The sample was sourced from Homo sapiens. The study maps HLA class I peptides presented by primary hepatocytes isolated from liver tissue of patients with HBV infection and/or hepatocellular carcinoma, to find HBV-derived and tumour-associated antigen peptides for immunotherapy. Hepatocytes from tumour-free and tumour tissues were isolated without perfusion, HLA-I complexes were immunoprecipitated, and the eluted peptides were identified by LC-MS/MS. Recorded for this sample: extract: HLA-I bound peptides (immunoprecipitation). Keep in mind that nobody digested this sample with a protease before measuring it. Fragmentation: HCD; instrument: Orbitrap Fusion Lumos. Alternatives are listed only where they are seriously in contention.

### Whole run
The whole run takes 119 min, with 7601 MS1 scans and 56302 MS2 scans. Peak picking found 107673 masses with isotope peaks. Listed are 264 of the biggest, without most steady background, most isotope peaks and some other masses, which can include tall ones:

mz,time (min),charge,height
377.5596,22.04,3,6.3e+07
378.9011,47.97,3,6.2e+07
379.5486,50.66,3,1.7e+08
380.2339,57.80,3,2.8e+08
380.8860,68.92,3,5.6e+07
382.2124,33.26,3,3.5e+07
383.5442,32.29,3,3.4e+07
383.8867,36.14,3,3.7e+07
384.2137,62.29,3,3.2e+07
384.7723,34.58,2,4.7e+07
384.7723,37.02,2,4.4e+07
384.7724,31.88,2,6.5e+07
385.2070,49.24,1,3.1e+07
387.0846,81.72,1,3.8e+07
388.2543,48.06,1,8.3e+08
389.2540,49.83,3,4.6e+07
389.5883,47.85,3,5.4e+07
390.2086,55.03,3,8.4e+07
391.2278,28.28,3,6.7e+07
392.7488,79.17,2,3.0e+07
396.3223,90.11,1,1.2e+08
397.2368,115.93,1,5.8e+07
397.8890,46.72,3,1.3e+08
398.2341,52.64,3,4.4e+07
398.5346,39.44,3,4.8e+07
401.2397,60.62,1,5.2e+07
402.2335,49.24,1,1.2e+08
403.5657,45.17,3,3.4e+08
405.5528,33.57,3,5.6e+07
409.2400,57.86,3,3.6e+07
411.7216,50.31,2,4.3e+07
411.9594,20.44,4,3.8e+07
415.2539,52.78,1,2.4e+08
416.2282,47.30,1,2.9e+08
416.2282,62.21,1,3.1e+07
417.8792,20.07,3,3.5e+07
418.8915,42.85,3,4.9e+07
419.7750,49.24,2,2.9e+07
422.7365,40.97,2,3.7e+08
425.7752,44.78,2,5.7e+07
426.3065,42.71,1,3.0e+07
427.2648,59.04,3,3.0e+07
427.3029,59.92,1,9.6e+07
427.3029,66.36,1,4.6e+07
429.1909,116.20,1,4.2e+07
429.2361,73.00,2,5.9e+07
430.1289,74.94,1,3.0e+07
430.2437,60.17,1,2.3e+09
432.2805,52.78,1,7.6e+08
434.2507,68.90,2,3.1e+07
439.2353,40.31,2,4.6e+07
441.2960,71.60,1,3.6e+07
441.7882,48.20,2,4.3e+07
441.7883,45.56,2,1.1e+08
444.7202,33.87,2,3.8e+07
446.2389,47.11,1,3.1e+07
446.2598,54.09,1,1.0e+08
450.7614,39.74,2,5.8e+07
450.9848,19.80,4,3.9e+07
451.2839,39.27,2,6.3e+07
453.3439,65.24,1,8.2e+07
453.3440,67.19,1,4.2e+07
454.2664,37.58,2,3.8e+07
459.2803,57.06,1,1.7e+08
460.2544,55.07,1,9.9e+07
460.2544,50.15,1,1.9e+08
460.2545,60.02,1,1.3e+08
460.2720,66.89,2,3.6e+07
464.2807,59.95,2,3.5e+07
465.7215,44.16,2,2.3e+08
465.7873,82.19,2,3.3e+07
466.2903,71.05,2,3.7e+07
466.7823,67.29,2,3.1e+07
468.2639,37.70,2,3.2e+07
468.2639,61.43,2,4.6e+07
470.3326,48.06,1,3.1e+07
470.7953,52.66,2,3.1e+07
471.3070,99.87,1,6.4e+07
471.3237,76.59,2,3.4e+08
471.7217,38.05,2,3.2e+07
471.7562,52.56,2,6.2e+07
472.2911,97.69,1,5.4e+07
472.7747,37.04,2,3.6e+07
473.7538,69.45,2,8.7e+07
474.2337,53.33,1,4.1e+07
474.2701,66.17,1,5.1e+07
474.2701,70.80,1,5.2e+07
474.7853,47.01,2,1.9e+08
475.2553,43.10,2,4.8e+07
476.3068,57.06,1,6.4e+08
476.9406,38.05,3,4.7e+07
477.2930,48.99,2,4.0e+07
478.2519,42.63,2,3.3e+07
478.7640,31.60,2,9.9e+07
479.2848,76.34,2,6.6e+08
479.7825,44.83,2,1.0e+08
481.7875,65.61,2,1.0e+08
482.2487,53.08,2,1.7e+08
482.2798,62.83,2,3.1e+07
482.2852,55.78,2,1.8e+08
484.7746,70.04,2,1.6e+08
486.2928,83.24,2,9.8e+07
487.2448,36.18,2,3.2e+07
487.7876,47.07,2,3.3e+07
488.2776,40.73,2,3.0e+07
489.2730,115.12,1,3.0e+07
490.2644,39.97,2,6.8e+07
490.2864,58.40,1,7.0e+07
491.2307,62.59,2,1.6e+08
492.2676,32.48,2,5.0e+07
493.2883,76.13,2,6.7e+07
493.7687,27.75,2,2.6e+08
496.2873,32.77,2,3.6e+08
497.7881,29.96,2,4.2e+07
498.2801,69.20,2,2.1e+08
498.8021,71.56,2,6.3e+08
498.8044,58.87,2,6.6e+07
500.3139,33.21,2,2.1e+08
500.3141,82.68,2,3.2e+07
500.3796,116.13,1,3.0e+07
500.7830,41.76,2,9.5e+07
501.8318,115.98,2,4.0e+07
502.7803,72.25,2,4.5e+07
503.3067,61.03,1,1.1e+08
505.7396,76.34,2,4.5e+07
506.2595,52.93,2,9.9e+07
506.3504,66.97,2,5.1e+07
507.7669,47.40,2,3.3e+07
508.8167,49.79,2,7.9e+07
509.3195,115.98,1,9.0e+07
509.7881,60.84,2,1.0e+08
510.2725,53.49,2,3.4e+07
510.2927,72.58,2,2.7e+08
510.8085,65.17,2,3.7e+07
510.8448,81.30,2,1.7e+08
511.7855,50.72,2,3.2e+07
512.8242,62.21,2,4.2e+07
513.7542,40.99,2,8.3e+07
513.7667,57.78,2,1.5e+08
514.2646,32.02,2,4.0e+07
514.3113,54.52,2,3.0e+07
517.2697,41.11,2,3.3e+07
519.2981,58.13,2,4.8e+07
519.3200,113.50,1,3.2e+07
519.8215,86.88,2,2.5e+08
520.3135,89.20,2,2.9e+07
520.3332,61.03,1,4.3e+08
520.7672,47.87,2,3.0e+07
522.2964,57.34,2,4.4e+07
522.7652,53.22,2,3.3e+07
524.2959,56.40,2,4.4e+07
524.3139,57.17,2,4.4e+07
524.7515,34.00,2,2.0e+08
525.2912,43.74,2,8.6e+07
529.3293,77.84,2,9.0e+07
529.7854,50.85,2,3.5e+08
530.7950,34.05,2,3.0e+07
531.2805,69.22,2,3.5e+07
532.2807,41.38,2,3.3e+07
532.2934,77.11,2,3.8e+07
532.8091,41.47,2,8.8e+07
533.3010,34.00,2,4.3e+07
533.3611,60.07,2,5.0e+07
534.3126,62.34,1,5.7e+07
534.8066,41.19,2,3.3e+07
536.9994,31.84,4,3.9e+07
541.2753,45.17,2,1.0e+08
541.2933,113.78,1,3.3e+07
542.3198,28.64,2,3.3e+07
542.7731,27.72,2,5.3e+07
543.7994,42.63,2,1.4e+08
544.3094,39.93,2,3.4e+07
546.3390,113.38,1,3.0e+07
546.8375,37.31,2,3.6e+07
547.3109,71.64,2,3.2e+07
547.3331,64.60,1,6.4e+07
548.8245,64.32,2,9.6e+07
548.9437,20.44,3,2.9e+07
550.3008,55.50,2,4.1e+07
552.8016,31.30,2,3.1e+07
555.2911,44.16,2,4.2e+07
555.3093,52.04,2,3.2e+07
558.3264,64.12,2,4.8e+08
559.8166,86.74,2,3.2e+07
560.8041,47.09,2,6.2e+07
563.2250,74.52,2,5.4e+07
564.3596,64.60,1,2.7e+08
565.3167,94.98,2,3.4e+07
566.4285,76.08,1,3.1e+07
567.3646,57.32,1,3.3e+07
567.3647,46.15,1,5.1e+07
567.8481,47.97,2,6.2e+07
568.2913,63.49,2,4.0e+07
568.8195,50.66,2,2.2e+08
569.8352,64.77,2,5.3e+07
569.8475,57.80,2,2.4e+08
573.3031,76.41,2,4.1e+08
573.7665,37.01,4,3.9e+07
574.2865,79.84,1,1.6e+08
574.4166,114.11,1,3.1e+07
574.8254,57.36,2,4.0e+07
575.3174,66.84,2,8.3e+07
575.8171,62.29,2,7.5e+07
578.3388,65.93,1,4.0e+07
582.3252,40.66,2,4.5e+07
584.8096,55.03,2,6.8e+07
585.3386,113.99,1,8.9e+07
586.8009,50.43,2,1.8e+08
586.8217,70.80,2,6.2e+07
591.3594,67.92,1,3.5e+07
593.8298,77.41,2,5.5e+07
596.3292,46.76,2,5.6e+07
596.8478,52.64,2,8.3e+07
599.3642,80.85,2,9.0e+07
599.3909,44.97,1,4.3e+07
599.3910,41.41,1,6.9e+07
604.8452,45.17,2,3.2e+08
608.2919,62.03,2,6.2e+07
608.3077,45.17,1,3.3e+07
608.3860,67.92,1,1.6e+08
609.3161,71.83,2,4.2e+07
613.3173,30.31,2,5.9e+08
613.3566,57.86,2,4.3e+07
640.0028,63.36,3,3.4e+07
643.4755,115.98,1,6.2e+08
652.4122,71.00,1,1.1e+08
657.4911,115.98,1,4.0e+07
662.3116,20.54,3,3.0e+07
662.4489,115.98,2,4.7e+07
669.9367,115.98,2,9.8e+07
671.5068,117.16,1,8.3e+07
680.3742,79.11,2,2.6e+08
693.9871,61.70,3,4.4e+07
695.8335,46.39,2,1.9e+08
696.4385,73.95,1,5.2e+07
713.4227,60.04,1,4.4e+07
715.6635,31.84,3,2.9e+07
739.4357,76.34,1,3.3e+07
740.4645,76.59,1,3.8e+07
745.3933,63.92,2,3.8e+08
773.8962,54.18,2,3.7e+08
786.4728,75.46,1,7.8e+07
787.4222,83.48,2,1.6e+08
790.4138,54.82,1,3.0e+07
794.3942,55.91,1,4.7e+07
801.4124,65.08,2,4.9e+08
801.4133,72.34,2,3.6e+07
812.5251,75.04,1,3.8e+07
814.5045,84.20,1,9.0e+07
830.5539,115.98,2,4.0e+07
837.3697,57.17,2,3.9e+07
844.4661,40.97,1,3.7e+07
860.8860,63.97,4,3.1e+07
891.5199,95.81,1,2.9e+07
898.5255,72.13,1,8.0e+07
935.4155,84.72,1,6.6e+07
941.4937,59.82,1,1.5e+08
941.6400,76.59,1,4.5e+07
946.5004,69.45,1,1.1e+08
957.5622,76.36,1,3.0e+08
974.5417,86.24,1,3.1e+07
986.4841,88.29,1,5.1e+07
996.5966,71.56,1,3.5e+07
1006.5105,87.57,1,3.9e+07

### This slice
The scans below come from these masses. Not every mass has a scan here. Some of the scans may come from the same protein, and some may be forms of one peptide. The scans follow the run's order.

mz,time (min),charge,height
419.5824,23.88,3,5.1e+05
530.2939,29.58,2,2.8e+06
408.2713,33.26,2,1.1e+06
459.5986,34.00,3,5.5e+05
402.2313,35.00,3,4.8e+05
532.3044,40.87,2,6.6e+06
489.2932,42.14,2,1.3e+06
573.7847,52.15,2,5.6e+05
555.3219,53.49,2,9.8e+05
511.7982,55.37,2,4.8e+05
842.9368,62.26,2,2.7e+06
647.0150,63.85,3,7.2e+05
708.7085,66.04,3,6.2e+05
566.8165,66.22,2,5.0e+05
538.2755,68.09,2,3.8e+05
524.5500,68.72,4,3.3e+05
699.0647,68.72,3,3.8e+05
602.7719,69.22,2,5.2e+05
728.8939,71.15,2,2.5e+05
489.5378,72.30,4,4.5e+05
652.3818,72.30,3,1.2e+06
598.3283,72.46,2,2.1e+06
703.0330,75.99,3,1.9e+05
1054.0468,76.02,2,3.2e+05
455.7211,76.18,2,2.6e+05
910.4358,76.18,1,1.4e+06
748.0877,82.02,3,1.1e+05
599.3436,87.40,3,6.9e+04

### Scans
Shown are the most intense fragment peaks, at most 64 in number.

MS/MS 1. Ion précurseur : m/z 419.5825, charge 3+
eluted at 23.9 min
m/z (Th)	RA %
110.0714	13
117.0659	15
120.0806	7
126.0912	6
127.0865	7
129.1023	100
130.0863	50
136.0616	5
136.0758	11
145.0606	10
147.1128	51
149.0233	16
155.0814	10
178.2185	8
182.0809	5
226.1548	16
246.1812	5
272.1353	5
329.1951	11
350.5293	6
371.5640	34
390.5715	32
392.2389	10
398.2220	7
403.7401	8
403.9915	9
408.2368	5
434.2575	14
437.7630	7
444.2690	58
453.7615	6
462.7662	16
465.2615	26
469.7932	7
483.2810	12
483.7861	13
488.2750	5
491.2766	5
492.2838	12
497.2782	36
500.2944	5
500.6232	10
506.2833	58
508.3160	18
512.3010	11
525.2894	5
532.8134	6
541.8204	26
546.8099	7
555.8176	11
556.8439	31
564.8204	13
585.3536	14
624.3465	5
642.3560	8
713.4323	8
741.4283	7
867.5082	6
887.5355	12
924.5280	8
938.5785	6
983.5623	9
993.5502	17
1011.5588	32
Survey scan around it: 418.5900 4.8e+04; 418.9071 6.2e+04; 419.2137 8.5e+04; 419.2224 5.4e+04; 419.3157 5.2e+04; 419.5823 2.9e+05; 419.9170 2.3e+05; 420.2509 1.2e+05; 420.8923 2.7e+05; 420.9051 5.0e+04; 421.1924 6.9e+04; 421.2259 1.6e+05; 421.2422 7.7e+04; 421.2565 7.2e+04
Top candidate: SGPKPRLTSSVK 0.99
From: Peroxisomal bifunctional enzyme (EHHADH, Q08426)
Fragment annotation: 117.0659 a2; 127.0865 internal GP-CO; 129.1023 y1-H2O; 130.0863 y1-NH3; 145.0606 b2; 147.1128 y1; 155.0814 internal GP; 226.1548 internal PK; 246.1812 y2; 371.5640 y10+++; 390.5715 y11+++; 444.2690 y8++; 453.7615 b9-H2O++; 462.7662 b9++; 497.2782 b10-H2O++; 506.2833 b10++; 508.3160 y9++; 546.8099 b11-H2O++; 555.8176 b11++; 556.8439 y10++; 585.3536 y11++; 642.3560 internal PRLTSS; 887.5355 y8; 924.5280 b9; 983.5623 a10; 993.5502 b10-H2O; 1011.5588 b10

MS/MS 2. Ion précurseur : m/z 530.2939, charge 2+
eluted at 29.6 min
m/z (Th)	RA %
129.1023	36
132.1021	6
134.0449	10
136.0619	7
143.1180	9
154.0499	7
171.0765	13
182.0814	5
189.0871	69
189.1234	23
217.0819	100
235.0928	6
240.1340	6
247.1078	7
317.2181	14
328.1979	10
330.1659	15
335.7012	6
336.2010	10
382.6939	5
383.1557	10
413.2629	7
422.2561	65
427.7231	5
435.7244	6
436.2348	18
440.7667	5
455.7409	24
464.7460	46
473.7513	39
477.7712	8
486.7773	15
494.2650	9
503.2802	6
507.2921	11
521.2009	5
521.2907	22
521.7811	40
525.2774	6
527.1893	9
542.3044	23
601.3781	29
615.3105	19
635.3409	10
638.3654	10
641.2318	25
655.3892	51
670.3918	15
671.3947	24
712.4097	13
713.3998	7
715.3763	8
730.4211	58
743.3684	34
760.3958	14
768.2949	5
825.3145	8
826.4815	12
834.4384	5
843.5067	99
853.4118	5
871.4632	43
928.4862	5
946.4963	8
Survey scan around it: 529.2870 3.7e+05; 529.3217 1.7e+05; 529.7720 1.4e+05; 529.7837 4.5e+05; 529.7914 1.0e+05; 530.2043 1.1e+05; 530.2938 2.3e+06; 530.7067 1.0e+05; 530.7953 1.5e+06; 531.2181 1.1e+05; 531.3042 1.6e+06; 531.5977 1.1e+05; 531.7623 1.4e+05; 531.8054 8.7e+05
Top candidate: SELERQKGL 0.99
From: Plectin (PLEC, Q15149)
Fragment annotation: 132.1021 y1; 189.0871 a2; 189.1234 y2; 217.0819 b2; 317.2181 y3; 330.1659 b3; 413.2629 internal RQK; 422.2561 y7++; 427.7231 b7-NH3++; 436.2348 b7++; 455.7409 b8-H2O++; 464.7460 b8++; 477.7712 y8-H2O++; 486.7773 y8++; 521.2907 prec-H2O++; 521.7811 prec-NH3++; 542.3044 internal ERQK; 601.3781 y5; 615.3105 b5; 712.4097 y6-H2O; 713.3998 y6-NH3; 715.3763 a6; 730.4211 y6; 743.3684 b6; 826.4815 y7-NH3; 843.5067 y7; 871.4632 b7; 928.4862 b8

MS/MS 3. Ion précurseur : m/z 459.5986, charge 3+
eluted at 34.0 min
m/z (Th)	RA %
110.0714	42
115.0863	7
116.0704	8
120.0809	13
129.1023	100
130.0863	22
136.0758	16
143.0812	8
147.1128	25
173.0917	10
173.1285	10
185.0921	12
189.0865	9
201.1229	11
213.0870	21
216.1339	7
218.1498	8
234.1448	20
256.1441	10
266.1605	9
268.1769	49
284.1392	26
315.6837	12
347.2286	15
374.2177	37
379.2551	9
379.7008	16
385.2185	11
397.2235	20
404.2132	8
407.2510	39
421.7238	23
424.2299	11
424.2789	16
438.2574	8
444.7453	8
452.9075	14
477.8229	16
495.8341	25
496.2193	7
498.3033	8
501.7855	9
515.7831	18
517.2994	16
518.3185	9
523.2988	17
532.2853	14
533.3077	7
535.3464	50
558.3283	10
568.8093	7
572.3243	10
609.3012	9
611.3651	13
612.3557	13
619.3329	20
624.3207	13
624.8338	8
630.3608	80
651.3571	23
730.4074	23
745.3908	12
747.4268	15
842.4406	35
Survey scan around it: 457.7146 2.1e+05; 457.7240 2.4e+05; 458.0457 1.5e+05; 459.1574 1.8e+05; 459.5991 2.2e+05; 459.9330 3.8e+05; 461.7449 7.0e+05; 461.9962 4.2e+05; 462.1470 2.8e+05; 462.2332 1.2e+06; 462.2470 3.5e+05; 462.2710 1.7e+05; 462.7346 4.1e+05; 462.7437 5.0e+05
Top candidate: RIHKPDPWLSK 0.99
From: Peroxisomal bifunctional enzyme (EHHADH, Q08426)
Fragment annotation: 110.0714 imm(H); 129.1023 y1-H2O; 130.0863 y1-NH3; 147.1128 y1; 173.1285 internal LS-CO; 185.0921 internal PD-CO; 201.1229 internal LS; 213.0870 internal PD; 216.1339 y2-H2O; 234.1448 y2; 256.1441 internal PW-CO; 266.1605 internal HK; 268.1769 b4++; 284.1392 internal PW; 315.6837 y5++; 347.2286 y3; 374.2177 b6++; 379.2551 a3; 397.2235 internal PWL; 407.2510 b3; 421.7238 y7++; 496.2193 internal PDPW; 515.7831 b8++; 518.3185 b4-NH3; 533.3077 y4; 535.3464 b4; 572.3243 b9++; 609.3012 internal PDPWL; 612.3557 y5-H2O; 630.3608 y5; 745.3908 y6; 747.4268 b6; 842.4406 y7

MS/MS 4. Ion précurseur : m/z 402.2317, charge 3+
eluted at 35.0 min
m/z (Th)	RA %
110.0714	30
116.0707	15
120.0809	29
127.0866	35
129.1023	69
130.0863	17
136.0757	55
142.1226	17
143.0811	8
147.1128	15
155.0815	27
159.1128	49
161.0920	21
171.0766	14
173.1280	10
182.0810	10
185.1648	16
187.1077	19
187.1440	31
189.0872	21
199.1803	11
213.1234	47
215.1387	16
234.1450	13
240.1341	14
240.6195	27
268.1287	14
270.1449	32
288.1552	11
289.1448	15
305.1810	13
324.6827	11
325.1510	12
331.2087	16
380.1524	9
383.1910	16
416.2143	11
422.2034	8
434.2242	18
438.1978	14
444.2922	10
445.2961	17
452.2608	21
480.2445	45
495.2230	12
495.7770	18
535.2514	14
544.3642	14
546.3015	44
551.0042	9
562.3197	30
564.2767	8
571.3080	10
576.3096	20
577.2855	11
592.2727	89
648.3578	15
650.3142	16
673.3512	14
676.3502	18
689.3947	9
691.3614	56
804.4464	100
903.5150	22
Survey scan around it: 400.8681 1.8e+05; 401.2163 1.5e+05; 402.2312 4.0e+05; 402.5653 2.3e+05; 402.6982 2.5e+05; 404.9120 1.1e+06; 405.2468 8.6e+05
Top candidate: ITSVLEKEASK 0.99
From: Peroxisomal bifunctional enzyme (EHHADH, Q08426)
Fragment annotation: 129.1023 y1-H2O; 130.0863 y1-NH3; 147.1128 y1; 187.1440 a2; 215.1387 b2; 234.1450 y2; 288.1552 y3-NH3; 305.1810 y3; 416.2143 y4-H2O; 434.2242 y4; 452.2608 y8++; 495.7770 y9++; 546.3015 y10++; 562.3197 y5; 673.3512 y6-H2O; 691.3614 y6; 804.4464 y7; 903.5150 y8

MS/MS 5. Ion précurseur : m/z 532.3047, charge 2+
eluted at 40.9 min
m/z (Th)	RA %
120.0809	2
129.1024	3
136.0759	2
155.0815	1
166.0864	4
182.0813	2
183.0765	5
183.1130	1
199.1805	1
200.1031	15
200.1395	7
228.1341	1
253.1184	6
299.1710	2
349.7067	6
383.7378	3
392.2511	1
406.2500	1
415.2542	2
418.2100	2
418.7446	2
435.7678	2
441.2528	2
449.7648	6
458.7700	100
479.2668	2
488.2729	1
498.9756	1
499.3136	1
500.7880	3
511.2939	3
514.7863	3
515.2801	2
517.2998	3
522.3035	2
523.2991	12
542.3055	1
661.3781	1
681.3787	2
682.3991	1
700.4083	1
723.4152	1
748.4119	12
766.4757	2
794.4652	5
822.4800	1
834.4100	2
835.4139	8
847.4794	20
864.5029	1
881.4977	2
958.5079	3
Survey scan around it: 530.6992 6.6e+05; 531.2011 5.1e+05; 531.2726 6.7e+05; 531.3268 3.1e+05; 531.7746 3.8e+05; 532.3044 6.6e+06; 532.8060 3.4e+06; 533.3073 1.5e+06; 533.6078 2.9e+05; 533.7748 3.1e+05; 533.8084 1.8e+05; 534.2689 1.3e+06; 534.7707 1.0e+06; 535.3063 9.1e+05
Top candidate: AQVSRRISF 0.99
From: 6-pyruvoyl tetrahydrobiopterin synthase (PTS, Q03393)
Fragment annotation: 120.0809 imm(F); 166.0864 y1; 183.0765 b2-NH3; 200.1031 b2; 253.1184 y2; 299.1710 b3; 349.7067 b6++; 406.2500 b7++; 441.2528 b8-NH3++; 449.7648 b8++; 488.2729 y8-NH3++; 499.3136 internal VSRR; 522.3035 y4; 523.2991 prec-H2O++; 542.3055 b5; 661.3781 y5-NH3; 681.3787 b6-NH3; 748.4119 y6-NH3; 794.4652 b7-NH3; 847.4794 y7-NH3; 864.5029 y7; 881.4977 b8-NH3

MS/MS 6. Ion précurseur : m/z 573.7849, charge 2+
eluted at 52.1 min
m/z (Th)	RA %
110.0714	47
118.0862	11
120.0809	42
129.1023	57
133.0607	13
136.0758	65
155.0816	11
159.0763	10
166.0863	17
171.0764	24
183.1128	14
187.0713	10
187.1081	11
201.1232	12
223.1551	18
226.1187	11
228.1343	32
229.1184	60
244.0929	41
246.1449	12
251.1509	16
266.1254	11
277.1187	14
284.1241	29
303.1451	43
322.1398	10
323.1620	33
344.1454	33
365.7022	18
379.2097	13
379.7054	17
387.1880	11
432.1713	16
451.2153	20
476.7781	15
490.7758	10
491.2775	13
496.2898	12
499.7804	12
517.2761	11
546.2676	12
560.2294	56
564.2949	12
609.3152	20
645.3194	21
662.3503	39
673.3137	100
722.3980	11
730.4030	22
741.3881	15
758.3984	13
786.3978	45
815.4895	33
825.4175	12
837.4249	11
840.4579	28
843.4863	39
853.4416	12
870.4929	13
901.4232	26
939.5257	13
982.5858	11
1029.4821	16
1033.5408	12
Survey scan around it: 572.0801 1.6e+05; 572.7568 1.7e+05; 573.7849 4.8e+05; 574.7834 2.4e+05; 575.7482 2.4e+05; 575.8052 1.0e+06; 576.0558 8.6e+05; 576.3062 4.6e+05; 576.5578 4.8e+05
Top candidate: FM[Oxidation]HQIIDQV 0.99
From: Calmin (CLMN, Q96JQ2)
Fragment annotation: 110.0714 imm(H); 118.0862 y1; 120.0809 imm(F); 228.1343 y2-H2O; 229.1184 y2-NH3; 246.1449 y2; 344.1454 y3-NH3; 379.2097 internal HQI; 432.1713 b3; 451.2153 b7++; 560.2294 b4; 609.3152 b5-CH4SO; 645.3194 a5; 673.3137 b5; 722.3980 b6-CH4SO; 758.3984 a6; 786.3978 b6; 837.4249 b7-CH4SO; 901.4232 b7; 1029.4821 b8

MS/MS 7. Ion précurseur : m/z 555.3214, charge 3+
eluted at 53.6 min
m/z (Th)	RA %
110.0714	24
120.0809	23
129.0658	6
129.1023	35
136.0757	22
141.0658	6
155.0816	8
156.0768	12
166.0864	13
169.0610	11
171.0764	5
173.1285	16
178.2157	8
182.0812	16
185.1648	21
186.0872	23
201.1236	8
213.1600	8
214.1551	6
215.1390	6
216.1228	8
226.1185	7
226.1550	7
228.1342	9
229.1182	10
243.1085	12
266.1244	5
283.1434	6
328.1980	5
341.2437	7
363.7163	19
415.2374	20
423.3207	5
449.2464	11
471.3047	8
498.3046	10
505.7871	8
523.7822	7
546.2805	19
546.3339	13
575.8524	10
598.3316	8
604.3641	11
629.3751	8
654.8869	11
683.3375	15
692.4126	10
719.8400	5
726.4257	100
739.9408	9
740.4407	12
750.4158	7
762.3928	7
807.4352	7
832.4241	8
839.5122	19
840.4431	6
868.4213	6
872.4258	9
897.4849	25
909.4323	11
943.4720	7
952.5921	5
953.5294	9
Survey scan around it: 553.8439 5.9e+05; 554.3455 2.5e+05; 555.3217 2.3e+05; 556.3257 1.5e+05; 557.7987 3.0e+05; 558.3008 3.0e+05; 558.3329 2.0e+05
Top candidate: GQGLTGPTLLPGTPARK 0.99
From: Peroxisomal bifunctional enzyme (EHHADH, Q08426)
Fragment annotation: 129.1023 y1-H2O; 169.0610 b2-NH3; 186.0872 b2; 243.1085 b3; 363.7163 y7++; 471.3047 y4; 575.8524 y11++; 604.3641 y12++; 629.3751 y6; 654.8869 y13++; 726.4257 y7; 739.9408 y15++; 740.4407 y15++ isotope; 750.4158 b16-H2O++; 807.4352 b9-H2O; 839.5122 y8; 952.5921 y9

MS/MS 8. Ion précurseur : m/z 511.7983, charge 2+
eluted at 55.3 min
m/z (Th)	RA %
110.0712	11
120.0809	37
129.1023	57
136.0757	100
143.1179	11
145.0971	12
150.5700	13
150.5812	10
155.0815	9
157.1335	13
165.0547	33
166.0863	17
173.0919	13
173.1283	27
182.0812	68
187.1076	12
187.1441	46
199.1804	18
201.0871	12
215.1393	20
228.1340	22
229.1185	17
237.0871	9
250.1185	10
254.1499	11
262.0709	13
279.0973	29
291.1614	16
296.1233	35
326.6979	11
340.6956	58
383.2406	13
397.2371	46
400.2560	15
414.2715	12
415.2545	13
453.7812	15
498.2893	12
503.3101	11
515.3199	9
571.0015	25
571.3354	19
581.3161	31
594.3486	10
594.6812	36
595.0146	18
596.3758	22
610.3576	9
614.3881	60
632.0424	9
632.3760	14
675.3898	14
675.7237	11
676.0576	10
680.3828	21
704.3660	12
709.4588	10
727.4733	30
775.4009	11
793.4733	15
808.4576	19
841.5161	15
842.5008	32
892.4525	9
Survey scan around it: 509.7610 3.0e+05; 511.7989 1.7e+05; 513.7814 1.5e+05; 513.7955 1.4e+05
Top candidate: TLKATVLNY 0.99
From: Alpha-2-macroglobulin (A2M, P01023) (or a close relative)
Fragment annotation: 136.0757 imm(Y); 182.0812 y1; 187.1441 a2; 215.1393 b2; 279.0973 y2-NH3; 296.1233 y2; 400.2560 internal KATV; 414.2715 b4; 498.2893 b5-NH3; 515.3199 b5; 596.3758 b6-H2O; 614.3881 b6; 709.4588 b7-H2O; 727.4733 b7; 808.4576 y7; 841.5161 b8

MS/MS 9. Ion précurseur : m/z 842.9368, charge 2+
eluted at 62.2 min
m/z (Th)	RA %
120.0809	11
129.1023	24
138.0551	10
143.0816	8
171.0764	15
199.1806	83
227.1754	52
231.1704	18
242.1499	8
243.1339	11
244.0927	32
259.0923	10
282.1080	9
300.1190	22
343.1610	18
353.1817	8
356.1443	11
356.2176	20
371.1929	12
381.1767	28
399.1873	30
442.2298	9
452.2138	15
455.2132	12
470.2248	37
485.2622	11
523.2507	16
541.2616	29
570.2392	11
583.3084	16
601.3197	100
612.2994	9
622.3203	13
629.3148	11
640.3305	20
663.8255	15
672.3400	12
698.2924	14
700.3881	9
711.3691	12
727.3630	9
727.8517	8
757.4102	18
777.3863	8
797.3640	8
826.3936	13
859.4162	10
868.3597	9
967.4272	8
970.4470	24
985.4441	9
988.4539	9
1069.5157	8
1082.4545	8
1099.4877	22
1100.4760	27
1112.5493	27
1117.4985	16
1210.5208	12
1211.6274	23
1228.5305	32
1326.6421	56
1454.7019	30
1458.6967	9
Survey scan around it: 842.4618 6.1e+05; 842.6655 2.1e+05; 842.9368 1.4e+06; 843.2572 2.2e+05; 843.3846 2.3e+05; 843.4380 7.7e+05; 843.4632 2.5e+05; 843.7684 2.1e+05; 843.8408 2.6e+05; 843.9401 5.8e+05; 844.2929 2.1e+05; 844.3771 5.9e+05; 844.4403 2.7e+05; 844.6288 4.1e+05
Top candidate: LLEEGSKPEEVDQVL 0.99
From: Peroxisomal bifunctional enzyme (EHHADH, Q08426)
Fragment annotation: 199.1806 a2; 227.1754 b2; 231.1704 y2; 343.1610 internal VDQ; 356.1443 internal PEE; 356.2176 b3; 442.2298 internal SKPE; 455.2132 internal PEEV; 485.2622 b4; 570.2392 internal PEEVD; 601.3197 a6; 629.3148 b6; 663.8255 b12++; 727.8517 b13++; 757.4102 b7; 777.3863 b14++; 1112.5493 b10; 1326.6421 b12; 1454.7019 b13; 1458.6967 y13

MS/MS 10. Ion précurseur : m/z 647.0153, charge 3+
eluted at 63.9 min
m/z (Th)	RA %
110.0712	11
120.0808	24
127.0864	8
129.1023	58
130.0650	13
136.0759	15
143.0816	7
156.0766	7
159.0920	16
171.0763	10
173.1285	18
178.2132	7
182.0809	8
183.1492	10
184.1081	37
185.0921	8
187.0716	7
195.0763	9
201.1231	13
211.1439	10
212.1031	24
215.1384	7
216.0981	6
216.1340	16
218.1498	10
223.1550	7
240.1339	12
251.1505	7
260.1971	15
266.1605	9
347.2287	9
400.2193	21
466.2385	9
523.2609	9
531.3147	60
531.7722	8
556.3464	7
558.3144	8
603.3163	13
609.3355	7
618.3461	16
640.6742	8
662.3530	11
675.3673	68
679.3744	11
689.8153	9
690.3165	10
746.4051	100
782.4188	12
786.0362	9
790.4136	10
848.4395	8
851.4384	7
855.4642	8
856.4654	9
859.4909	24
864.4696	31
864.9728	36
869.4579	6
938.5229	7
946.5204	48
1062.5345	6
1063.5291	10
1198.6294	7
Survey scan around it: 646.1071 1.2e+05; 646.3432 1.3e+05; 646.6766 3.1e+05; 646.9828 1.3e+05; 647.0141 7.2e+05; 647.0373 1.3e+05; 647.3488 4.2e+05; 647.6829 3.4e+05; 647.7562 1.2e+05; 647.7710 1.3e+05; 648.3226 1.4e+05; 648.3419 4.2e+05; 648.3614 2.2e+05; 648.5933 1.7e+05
Top candidate: NPPLKEWQSLAGSPSSKL 0.99
From: Peroxisomal bifunctional enzyme (EHHADH, Q08426)
Fragment annotation: 159.0920 imm(W); 173.1285 internal SL-CO; 183.1492 internal PL-CO; 184.1081 a2; 185.0921 internal SP; 195.0763 b2-NH3; 201.1231 internal SL; 211.1439 internal PL; 212.1031 b2; 216.0981 internal QS; 216.1340 internal SK; 260.1971 y2; 266.1605 y5++; 347.2287 y3; 400.2193 internal QSLA; 531.3147 y5; 531.7722 b9-H2O++; 618.3461 y6; 662.3530 b6-NH3; 675.3673 y7; 679.3744 b6; 746.4051 y8; 782.4188 internal PLKEWQ; 855.4642 y16-H2O++; 859.4909 y9; 864.4696 y16++; 864.9728 y16++ isotope; 946.5204 y10; 1062.5345 b9-H2O; 1063.5291 b9-NH3

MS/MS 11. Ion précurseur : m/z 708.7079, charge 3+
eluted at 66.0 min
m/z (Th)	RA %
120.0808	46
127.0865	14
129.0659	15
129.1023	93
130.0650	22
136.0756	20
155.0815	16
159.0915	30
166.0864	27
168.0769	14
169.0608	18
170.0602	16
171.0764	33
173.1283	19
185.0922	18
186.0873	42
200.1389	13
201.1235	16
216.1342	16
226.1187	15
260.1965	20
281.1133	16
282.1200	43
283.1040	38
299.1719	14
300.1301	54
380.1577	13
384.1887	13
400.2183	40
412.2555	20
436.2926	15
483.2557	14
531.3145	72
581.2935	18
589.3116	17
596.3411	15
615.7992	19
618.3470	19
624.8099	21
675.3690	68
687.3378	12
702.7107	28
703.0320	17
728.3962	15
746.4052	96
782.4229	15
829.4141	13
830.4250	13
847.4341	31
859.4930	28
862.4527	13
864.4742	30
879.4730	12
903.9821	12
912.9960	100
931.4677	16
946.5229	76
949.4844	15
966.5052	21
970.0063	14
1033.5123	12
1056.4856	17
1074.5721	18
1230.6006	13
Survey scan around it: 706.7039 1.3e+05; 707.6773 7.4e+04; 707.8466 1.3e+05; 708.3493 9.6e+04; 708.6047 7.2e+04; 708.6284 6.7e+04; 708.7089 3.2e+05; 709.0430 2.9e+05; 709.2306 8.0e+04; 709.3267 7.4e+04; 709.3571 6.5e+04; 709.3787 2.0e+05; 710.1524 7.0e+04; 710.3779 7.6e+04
Against scan 10, the neutral mass is about 185.08 Da heavier. Shared peaks include scan 10's y2, y5, y6, y7, y8, y9 and y10.
Top candidate: QGNPPLKEWQSLAGSPSSKL 0.99
From: Peroxisomal bifunctional enzyme (EHHADH, Q08426)
Fragment annotation: 129.0659 internal AG; 159.0915 imm(W); 168.0769 b2-H2O; 169.0608 b2-NH3; 173.1283 internal SL-CO; 185.0922 internal SP; 186.0873 b2; 201.1235 internal SL; 216.1342 internal SK; 260.1965 y2; 282.1200 b3-H2O; 283.1040 b3-NH3; 300.1301 b3; 380.1577 b4-NH3; 400.2183 internal QSLA; 436.2926 internal PPLK; 531.3145 y5; 581.2935 b10-NH3++; 589.3116 b6-H2O; 618.3470 y6; 624.8099 b11-NH3++; 675.3690 y7; 702.7107 prec-H2O+++; 703.0320 prec-NH3+++; 728.3962 y8-H2O; 746.4052 y8; 782.4229 internal PLKEWQ; 847.4341 b8-NH3; 859.4930 y9; 912.9960 y17++; 946.5229 y10; 1033.5123 b9-NH3; 1074.5721 y11

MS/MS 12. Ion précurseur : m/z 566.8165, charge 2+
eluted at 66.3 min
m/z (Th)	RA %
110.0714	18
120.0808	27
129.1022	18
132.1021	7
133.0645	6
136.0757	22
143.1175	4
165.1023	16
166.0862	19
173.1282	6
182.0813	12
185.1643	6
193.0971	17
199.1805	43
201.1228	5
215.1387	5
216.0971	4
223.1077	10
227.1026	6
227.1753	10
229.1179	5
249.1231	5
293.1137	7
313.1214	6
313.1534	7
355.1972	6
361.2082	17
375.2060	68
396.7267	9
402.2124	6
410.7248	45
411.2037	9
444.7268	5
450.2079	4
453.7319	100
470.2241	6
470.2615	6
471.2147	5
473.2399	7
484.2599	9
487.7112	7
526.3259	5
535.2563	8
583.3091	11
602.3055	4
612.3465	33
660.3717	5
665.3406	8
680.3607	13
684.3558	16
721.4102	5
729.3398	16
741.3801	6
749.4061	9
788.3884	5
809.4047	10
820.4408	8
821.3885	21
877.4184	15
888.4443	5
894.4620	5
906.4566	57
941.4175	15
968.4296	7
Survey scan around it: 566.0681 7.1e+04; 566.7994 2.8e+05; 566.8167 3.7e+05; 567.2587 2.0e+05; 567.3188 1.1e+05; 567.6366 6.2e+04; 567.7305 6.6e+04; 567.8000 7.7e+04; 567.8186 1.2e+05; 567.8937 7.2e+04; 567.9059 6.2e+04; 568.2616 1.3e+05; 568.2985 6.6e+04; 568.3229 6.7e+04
Top candidate: LLPEKDLTGF 0.90
From: Alpha-2-macroglobulin (A2M, P01023)
Fragment annotation: 120.0808 imm(F); 166.0862 y1; 199.1805 a2; 223.1077 y2; 227.1753 b2; 355.1972 internal PEK; 396.7267 b7-NH3++; 444.7268 y8-H2O++; 453.7319 y8++; 470.2241 internal PEKD; 583.3091 internal PEKDL; 680.3607 y6; 684.3558 internal PEKDLT; 809.4047 y7; 888.4443 y8-H2O; 906.4566 y8

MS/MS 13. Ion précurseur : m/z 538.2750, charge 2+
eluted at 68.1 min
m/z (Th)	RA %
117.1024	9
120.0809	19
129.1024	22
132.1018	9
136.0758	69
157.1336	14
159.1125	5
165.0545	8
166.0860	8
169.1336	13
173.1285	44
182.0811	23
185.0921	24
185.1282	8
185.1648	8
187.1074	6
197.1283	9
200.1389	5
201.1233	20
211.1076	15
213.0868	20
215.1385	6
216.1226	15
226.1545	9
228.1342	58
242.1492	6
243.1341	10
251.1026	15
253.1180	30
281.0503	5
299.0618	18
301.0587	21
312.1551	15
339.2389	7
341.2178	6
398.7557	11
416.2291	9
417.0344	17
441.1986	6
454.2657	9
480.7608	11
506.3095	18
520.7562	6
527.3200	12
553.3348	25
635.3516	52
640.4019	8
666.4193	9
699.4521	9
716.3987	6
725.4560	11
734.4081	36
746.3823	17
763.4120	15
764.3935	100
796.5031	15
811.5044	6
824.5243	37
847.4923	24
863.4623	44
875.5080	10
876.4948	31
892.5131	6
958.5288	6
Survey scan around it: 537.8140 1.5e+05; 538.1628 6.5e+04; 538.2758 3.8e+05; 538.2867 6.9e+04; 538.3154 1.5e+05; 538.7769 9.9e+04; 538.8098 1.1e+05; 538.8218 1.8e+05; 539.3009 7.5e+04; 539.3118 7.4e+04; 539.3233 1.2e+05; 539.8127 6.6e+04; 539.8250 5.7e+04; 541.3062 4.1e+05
Top candidate: DPVEEAIRF 0.99
From: Peroxisomal bifunctional enzyme (EHHADH, Q08426)
Fragment annotation: 120.0809 imm(F); 166.0860 y1; 185.0921 a2; 213.0868 b2; 312.1551 b3; 441.1986 b4; 480.7608 y8++; 506.3095 y4; 635.3516 y5; 746.3823 y6-H2O; 764.3935 y6; 863.4623 y7

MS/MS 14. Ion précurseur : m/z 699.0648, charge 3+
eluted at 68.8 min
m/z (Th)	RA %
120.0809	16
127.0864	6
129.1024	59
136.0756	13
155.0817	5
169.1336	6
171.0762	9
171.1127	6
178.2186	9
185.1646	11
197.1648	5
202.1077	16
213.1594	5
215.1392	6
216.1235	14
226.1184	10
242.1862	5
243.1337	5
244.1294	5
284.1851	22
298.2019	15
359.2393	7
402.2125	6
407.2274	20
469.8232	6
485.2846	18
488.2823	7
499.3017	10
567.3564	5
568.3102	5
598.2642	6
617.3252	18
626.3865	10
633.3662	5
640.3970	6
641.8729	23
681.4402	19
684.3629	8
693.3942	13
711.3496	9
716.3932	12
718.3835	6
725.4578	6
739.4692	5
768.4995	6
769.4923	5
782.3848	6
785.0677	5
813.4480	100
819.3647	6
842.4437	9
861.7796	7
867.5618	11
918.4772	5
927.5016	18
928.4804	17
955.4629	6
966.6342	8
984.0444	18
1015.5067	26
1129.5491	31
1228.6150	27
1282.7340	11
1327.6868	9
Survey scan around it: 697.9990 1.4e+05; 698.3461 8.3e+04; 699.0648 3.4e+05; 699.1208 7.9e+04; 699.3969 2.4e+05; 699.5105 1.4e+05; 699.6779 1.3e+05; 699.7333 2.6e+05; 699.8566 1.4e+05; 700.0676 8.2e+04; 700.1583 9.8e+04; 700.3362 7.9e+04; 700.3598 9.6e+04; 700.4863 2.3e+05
Top candidate: KLGILDKVVNSDPVEEAIR 0.99
From: Peroxisomal bifunctional enzyme (EHHADH, Q08426)
Fragment annotation: 171.1127 internal LG; 242.1862 b2; 244.1294 internal DK; 359.2393 y3; 407.2274 y7++; 488.2823 y4; 617.3252 y5; 640.3970 b6; 641.8729 b12++; 693.3942 prec-NH3+++; 716.3932 y6; 768.4995 b7; 813.4480 y7; 842.4437 y15++; 867.5618 b8; 927.5016 y17++; 928.4804 y8; 966.6342 b9; 984.0444 y18++; 1015.5067 y9; 1129.5491 y10; 1228.6150 y11; 1282.7340 b12; 1327.6868 y12

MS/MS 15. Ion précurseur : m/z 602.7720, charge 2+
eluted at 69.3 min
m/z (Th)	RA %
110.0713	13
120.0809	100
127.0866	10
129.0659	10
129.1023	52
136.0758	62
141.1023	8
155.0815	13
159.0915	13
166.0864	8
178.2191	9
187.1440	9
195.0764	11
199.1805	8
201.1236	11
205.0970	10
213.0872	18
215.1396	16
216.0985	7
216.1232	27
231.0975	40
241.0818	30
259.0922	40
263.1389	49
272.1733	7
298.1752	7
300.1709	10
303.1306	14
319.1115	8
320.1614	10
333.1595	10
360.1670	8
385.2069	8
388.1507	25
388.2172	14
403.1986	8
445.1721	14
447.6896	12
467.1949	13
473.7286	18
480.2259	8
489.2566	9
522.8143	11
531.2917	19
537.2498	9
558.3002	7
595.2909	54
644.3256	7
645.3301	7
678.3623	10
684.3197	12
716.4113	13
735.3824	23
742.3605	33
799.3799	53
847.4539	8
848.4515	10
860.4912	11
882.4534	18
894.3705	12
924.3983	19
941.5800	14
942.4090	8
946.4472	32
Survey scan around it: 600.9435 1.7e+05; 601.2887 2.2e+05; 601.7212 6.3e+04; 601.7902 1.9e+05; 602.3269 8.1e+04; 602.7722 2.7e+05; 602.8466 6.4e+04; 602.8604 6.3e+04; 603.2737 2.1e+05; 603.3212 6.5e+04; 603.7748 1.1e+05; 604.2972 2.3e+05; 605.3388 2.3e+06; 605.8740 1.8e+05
Top candidate: EEFGFKM[Oxidation]GPF 0.99
From: Peroxisomal bifunctional enzyme (EHHADH, Q08426)
Fragment annotation: 120.0809 imm(F); 127.0866 internal GP-CO; 155.0815 internal GP; 166.0864 y1; 205.0970 internal FG; 231.0975 a2; 241.0818 b2-H2O; 259.0922 b2; 263.1389 y2; 320.1614 y3; 333.1595 internal KM[Oxidation]G; 388.1507 b3-H2O; 403.1986 y4-CH4SO; 445.1721 b4-H2O; 467.1949 y4; 473.7286 y8++; 480.2259 internal GFKM[Oxidation]; 531.2917 y5-CH4SO; 595.2909 y5; 678.3623 y6-CH4SO; 735.3824 y7-CH4SO; 742.3605 y6; 799.3799 y7; 882.4534 y8-CH4SO; 924.3983 b8-H2O; 942.4090 b8; 946.4472 y8

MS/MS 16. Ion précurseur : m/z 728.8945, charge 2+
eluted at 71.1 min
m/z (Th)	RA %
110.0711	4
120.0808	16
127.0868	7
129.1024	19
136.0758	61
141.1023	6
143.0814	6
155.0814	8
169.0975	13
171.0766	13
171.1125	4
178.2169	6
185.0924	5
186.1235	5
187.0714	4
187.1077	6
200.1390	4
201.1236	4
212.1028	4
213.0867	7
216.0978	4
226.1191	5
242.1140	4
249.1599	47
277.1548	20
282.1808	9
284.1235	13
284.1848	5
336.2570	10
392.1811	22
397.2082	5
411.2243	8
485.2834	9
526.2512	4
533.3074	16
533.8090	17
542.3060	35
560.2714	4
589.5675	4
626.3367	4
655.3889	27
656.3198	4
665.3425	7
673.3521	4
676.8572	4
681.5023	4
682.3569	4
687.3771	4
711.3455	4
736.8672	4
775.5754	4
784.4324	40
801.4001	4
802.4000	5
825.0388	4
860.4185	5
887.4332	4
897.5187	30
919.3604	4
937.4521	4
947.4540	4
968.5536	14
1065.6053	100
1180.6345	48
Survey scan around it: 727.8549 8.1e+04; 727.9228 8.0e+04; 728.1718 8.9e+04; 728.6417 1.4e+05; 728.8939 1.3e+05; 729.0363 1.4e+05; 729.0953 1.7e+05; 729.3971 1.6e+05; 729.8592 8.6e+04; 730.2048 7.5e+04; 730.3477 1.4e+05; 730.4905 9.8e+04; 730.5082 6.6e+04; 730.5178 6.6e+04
Top candidate: YLDPALELGPRNV 0.99
From: V-type proton ATPase subunit S1 (ATP6AP1, Q15904)
Fragment annotation: 127.0868 internal GP-CO; 136.0758 imm(Y); 141.1023 internal PA-CO; 155.0814 internal GP; 169.0975 internal PA; 171.1125 internal LG; 185.0924 internal DP-CO; 213.0867 internal DP; 249.1599 a2; 277.1548 b2; 282.1808 internal PAL; 284.1235 internal DPA; 392.1811 b3; 397.2082 internal LDPA; 411.2243 internal PALE; 485.2834 y4; 533.3074 y10++; 533.8090 y10++ isotope; 542.3060 y5; 560.2714 b5; 655.3889 y6; 673.3521 b6; 784.4324 y7; 802.4000 b7; 897.5187 y8; 968.5536 y9; 1065.6053 y10; 1180.6345 y11

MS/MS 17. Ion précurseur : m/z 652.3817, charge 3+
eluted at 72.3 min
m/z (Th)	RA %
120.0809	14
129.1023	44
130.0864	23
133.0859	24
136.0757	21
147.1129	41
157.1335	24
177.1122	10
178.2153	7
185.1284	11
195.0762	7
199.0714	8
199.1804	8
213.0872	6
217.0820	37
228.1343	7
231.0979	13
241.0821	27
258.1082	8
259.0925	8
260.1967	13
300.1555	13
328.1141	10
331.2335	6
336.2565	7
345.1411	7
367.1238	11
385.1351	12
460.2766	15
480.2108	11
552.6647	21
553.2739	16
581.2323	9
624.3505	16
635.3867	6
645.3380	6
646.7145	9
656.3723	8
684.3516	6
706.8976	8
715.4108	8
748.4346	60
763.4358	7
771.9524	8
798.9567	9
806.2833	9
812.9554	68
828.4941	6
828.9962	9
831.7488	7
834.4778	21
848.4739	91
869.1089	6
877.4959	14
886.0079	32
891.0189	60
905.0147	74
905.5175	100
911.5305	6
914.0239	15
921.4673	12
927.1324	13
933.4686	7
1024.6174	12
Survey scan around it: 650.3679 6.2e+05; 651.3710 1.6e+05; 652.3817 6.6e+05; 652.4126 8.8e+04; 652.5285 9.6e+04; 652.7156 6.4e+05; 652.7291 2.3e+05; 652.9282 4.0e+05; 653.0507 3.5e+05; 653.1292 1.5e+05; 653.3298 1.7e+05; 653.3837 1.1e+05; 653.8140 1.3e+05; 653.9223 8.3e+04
Top candidate: ALDLITSGRRILADEALK 0.90
From: Peroxisomal bifunctional enzyme (EHHADH, Q08426)
Fragment annotation: 129.1023 y1-H2O; 130.0864 y1-NH3; 147.1129 y1; 157.1335 a2; 185.1284 b2; 260.1967 y2; 300.1555 b3; 331.2335 y3; 460.2766 y4; 552.6647 y15+++; 656.3723 y12-NH3++; 706.8976 y13-NH3++; 715.4108 y13++; 748.4346 b14++; 763.4358 y14-NH3++; 771.9524 y14++; 812.9554 b15++; 828.4941 y15++; 828.9962 y15++ isotope; 848.4739 b16++; 877.4959 y16-NH3++; 886.0079 y16++; 905.0147 b17++; 905.5175 b17++ isotope

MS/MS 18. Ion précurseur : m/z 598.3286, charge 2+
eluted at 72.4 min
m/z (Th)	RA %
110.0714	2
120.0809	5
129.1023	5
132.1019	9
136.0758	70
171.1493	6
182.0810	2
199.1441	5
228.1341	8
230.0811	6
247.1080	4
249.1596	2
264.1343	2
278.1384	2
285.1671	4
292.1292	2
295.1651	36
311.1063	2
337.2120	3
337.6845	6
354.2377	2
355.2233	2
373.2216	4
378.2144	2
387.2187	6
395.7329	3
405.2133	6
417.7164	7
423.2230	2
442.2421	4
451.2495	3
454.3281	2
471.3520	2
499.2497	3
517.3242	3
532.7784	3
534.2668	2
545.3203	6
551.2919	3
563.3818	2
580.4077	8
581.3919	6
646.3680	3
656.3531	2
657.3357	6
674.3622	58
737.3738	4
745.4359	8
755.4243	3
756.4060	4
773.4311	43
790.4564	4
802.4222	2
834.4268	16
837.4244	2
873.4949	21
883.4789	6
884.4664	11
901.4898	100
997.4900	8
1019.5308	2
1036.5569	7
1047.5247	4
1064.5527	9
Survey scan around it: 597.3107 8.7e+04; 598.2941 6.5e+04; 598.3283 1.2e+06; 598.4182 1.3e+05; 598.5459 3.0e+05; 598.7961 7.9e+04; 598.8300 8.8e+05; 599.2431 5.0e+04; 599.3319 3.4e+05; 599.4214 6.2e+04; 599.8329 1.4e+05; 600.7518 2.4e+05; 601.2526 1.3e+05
Top candidate: QRFLEVQYL 0.99
From: Plectin (PLEC, Q15149)
Fragment annotation: 120.0809 imm(F); 132.1019 y1; 136.0758 imm(Y); 228.1341 internal VQ; 264.1343 internal QY-CO; 285.1671 b2; 292.1292 internal QY; 295.1651 y2; 337.6845 b5++; 378.2144 b6-H2O++; 387.2187 b6++; 405.2133 y3-H2O; 423.2230 y3; 442.2421 b7-H2O++; 451.2495 b7++; 517.3242 a4; 532.7784 b8++; 545.3203 b4; 646.3680 a5; 656.3531 b5-H2O; 657.3357 b5-NH3; 674.3622 b5; 745.4359 a6; 755.4243 b6-H2O; 756.4060 b6-NH3; 773.4311 b6; 873.4949 a7; 883.4789 b7-H2O; 884.4664 b7-NH3; 901.4898 b7; 1036.5569 a8; 1047.5247 b8-NH3; 1064.5527 b8
Probable co-eluting peptide: VVYPWTQRF [z=2] - 199.1441 b2; 551.2919 y4; 737.3738 y5; 834.4268 y6; 997.4900 y7

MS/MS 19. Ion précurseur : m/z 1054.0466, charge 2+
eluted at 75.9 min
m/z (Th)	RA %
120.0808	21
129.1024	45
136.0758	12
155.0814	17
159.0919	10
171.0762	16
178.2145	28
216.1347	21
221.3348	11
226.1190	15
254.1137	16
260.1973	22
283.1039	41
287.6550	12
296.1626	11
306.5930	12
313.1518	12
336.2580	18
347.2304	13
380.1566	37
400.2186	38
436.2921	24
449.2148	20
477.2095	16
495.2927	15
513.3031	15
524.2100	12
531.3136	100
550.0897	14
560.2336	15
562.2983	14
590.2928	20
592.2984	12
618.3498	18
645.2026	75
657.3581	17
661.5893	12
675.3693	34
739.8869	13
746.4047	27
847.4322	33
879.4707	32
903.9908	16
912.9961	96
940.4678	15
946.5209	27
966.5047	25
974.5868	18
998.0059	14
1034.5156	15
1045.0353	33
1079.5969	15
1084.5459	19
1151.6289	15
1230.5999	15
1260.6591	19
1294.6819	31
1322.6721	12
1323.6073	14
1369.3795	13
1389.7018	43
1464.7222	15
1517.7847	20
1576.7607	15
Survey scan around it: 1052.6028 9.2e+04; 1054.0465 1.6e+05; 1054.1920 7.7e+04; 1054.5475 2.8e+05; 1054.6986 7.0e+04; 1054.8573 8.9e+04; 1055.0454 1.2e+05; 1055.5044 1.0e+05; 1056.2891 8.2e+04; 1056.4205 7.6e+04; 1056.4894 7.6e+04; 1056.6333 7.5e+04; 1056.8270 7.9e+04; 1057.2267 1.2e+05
Compared with scan 11, this peptide measures about 17.02 Da lighter. Shared peaks include scan 11's y2, y5, y6, y7, y8, y10 and y17++. Moved by the same mass: that scan's b3 to 283.1039.
Top candidate: [Gln->pyro-Glu]-QGNPPLKEWQSLAGSPSSKL 0.99
From: Peroxisomal bifunctional enzyme (EHHADH, Q08426)
Fragment annotation: 159.0919 imm(W); 216.1347 internal SK; 260.1973 y2; 283.1039 b3; 313.1518 internal AGSP; 347.2304 y3; 380.1566 b4; 400.2186 internal QSLA; 436.2921 internal PPLK; 449.2148 a5; 477.2095 b5; 513.3031 y5-H2O; 531.3136 y5; 562.2983 a6; 590.2928 b6; 618.3498 y6; 657.3581 y7-H2O; 675.3693 y7; 746.4047 y8; 847.4322 b8; 903.9908 y17-H2O++; 912.9961 y17++; 946.5209 y10; 1045.0353 prec-H2O++; 1230.5999 b11-H2O; 1260.6591 y12; 1389.7018 y13; 1517.7847 y14

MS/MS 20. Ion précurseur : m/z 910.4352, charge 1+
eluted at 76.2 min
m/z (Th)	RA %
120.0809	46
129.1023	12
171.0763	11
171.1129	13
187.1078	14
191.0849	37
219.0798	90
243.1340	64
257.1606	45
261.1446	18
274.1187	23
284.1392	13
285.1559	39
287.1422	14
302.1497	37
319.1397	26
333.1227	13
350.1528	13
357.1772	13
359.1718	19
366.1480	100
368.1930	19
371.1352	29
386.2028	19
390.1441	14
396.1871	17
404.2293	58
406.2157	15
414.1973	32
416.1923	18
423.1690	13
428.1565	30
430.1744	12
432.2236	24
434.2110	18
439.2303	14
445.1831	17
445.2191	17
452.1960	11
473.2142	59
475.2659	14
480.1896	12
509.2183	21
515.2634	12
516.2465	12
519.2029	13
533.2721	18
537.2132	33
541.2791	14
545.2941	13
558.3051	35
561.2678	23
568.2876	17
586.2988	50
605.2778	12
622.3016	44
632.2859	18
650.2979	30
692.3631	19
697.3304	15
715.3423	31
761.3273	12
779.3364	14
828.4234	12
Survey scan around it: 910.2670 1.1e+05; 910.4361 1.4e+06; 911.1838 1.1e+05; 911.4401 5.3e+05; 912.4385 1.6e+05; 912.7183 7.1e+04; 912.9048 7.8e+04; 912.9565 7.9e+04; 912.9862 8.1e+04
Top candidate: M[Oxidation]AFGGGLEL 0.99
From: Peroxisomal bifunctional enzyme (EHHADH, Q08426)
Fragment annotation: 120.0809 imm(F); 191.0849 a2; 219.0798 b2; 243.1340 y2-H2O; 261.1446 y2; 285.1559 internal GGGL; 302.1497 b3-CH4SO; 319.1397 internal FGGG; 357.1772 internal GGLE; 359.1718 b4-CH4SO; 366.1480 b3; 416.1923 b5-CH4SO; 423.1690 b4; 452.1960 a5; 473.2142 b6-CH4SO; 480.1896 b5; 509.2183 a6; 519.2029 b6-H2O; 537.2132 b6; 545.2941 y6; 586.2988 b7-CH4SO; 622.3016 a7; 632.2859 b7-H2O; 650.2979 b7; 692.3631 y7; 715.3423 b8-CH4SO; 761.3273 b8-H2O; 779.3364 b8

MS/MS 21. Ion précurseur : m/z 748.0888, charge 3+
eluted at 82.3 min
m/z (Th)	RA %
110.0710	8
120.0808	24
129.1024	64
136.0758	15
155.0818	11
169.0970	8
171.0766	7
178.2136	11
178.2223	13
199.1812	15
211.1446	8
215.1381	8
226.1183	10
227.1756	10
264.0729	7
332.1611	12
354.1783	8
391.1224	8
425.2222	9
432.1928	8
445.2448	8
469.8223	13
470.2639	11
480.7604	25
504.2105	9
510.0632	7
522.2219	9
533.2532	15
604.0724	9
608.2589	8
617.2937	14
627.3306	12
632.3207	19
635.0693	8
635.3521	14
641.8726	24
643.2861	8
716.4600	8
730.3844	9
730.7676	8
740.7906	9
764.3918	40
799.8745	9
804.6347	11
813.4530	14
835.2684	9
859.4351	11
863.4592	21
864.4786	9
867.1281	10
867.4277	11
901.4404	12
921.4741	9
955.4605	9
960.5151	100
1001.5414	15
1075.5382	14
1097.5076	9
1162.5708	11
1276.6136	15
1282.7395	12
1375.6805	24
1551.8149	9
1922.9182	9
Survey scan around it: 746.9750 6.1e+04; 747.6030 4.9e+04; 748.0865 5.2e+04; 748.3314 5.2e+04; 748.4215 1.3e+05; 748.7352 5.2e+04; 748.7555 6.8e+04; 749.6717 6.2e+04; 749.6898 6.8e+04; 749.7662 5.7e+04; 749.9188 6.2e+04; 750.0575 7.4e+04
Against scan 14, the neutral mass is about 147.07 Da heavier. The peaks in common include that scan's b12 and b12++. Shifted by that mass, divided by the ion's charge: that scan's y4 to 635.3521 (y5 here), y5 to 764.3918 (y6 here), y6 to 863.4592 (y7 here), y7 to 960.5151 (y8 here), y7++ to 480.7604 (y8++ here).
Top candidate: KLGILDKVVNSDPVEEAIRF 0.90
From: Peroxisomal bifunctional enzyme (EHHADH, Q08426)
Fragment annotation: 120.0808 imm(F); 480.7604 y8++; 635.3521 y5; 641.8726 b12++; 764.3918 y6; 859.4351 y15++; 863.4592 y7; 960.5151 y8; 1075.5382 y9; 1162.5708 y10; 1276.6136 y11; 1282.7395 b12; 1375.6805 y12

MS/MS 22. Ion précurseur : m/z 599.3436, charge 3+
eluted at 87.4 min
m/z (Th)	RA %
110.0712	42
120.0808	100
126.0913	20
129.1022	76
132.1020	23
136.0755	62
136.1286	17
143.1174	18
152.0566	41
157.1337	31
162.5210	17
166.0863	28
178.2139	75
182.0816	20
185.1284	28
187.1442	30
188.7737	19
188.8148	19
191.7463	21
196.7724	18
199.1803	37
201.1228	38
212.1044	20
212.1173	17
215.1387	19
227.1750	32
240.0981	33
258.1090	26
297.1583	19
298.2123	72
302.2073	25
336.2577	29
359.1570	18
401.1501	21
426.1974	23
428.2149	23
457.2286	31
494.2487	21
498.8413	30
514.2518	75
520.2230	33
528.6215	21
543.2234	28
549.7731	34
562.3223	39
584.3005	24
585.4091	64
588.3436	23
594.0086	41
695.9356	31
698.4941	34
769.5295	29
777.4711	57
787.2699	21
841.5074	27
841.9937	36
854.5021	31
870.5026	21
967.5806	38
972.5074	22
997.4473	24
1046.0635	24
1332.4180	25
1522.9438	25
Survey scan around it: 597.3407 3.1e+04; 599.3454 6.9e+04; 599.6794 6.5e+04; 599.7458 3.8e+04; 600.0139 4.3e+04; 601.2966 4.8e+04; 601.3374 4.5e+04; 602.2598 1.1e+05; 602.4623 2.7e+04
Top candidate: [Acetyl]-AEYTRLHNALALIRL 0.99
From: Peroxisomal bifunctional enzyme (EHHADH, Q08426)
Fragment annotation: 110.0712 imm(H); 132.1020 y1; 136.0755 imm(Y); 298.2123 internal LAL; 457.2286 b7++; 514.2518 b8++; 549.7731 b9++; 585.4091 y5; 695.9356 y12++; 698.4941 y6; 769.5295 y7; 777.4711 y13++; 841.9937 y14++

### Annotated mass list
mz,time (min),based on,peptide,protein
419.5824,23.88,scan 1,SGPKPRLTSSVK,EHHADH
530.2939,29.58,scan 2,SELERQKGL,PLEC
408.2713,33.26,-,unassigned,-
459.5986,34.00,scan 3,RIHKPDPWLSK,EHHADH
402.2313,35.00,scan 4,ITSVLEKEASK,EHHADH
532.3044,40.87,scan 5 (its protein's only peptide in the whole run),AQVSRRISF,PTS (rests on one peptide)
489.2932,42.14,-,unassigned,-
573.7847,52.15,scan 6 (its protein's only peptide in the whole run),FM[Oxidation]HQIIDQV,CLMN (rests on one peptide)
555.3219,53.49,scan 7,GQGLTGPTLLPGTPARK,EHHADH
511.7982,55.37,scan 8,TLKATVLNY,A2M (or a close relative)
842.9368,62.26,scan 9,LLEEGSKPEEVDQVL,EHHADH
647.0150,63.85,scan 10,NPPLKEWQSLAGSPSSKL,EHHADH
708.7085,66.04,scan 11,QGNPPLKEWQSLAGSPSSKL,EHHADH
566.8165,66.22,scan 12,LLPEKDLTGF,A2M
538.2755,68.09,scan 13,DPVEEAIRF,EHHADH
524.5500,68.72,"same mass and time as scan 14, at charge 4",KLGILDKVVNSDPVEEAIR,EHHADH
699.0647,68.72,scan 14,KLGILDKVVNSDPVEEAIR,EHHADH
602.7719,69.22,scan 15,EEFGFKM[Oxidation]GPF,EHHADH
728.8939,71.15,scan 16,YLDPALELGPRNV,ATP6AP1
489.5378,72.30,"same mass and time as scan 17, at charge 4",ALDLITSGRRILADEALK,EHHADH
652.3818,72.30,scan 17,ALDLITSGRRILADEALK,EHHADH
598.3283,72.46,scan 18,QRFLEVQYL,PLEC
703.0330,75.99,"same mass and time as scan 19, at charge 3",[Gln->pyro-Glu]-QGNPPLKEWQSLAGSPSSKL,EHHADH
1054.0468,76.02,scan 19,[Gln->pyro-Glu]-QGNPPLKEWQSLAGSPSSKL,EHHADH
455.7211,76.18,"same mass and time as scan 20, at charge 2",M[Oxidation]AFGGGLEL,EHHADH
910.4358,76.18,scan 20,M[Oxidation]AFGGGLEL,EHHADH
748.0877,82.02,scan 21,KLGILDKVVNSDPVEEAIRF,EHHADH
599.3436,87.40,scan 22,[Acetyl]-AEYTRLHNALALIRL,EHHADH

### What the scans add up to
- Scans 1, 3, 4, 7, 9, 10, 11, 13, 14, 15, 17, 19, 20, 21 and 22: 14 peptides of Peroxisomal bifunctional enzyme (EHHADH, Q08426). These scans cover residues 2-16, 97-105, 148-184, 340-350, 359-370, 495-519, 536-552, 588-598 and 704-723 of its 723 residues.
- Scans 2 and 18: 2 peptides of Plectin (PLEC, Q15149). These scans cover residues 2041-2049 and 4522-4530 of its 4684 residues.
- Scans 8 and 12: 2 peptides of Alpha-2-macroglobulin (A2M, P01023). These scans cover residues 621-630 and 809-817 of its 1474 residues. 1 of the peptides could also come from a close relative.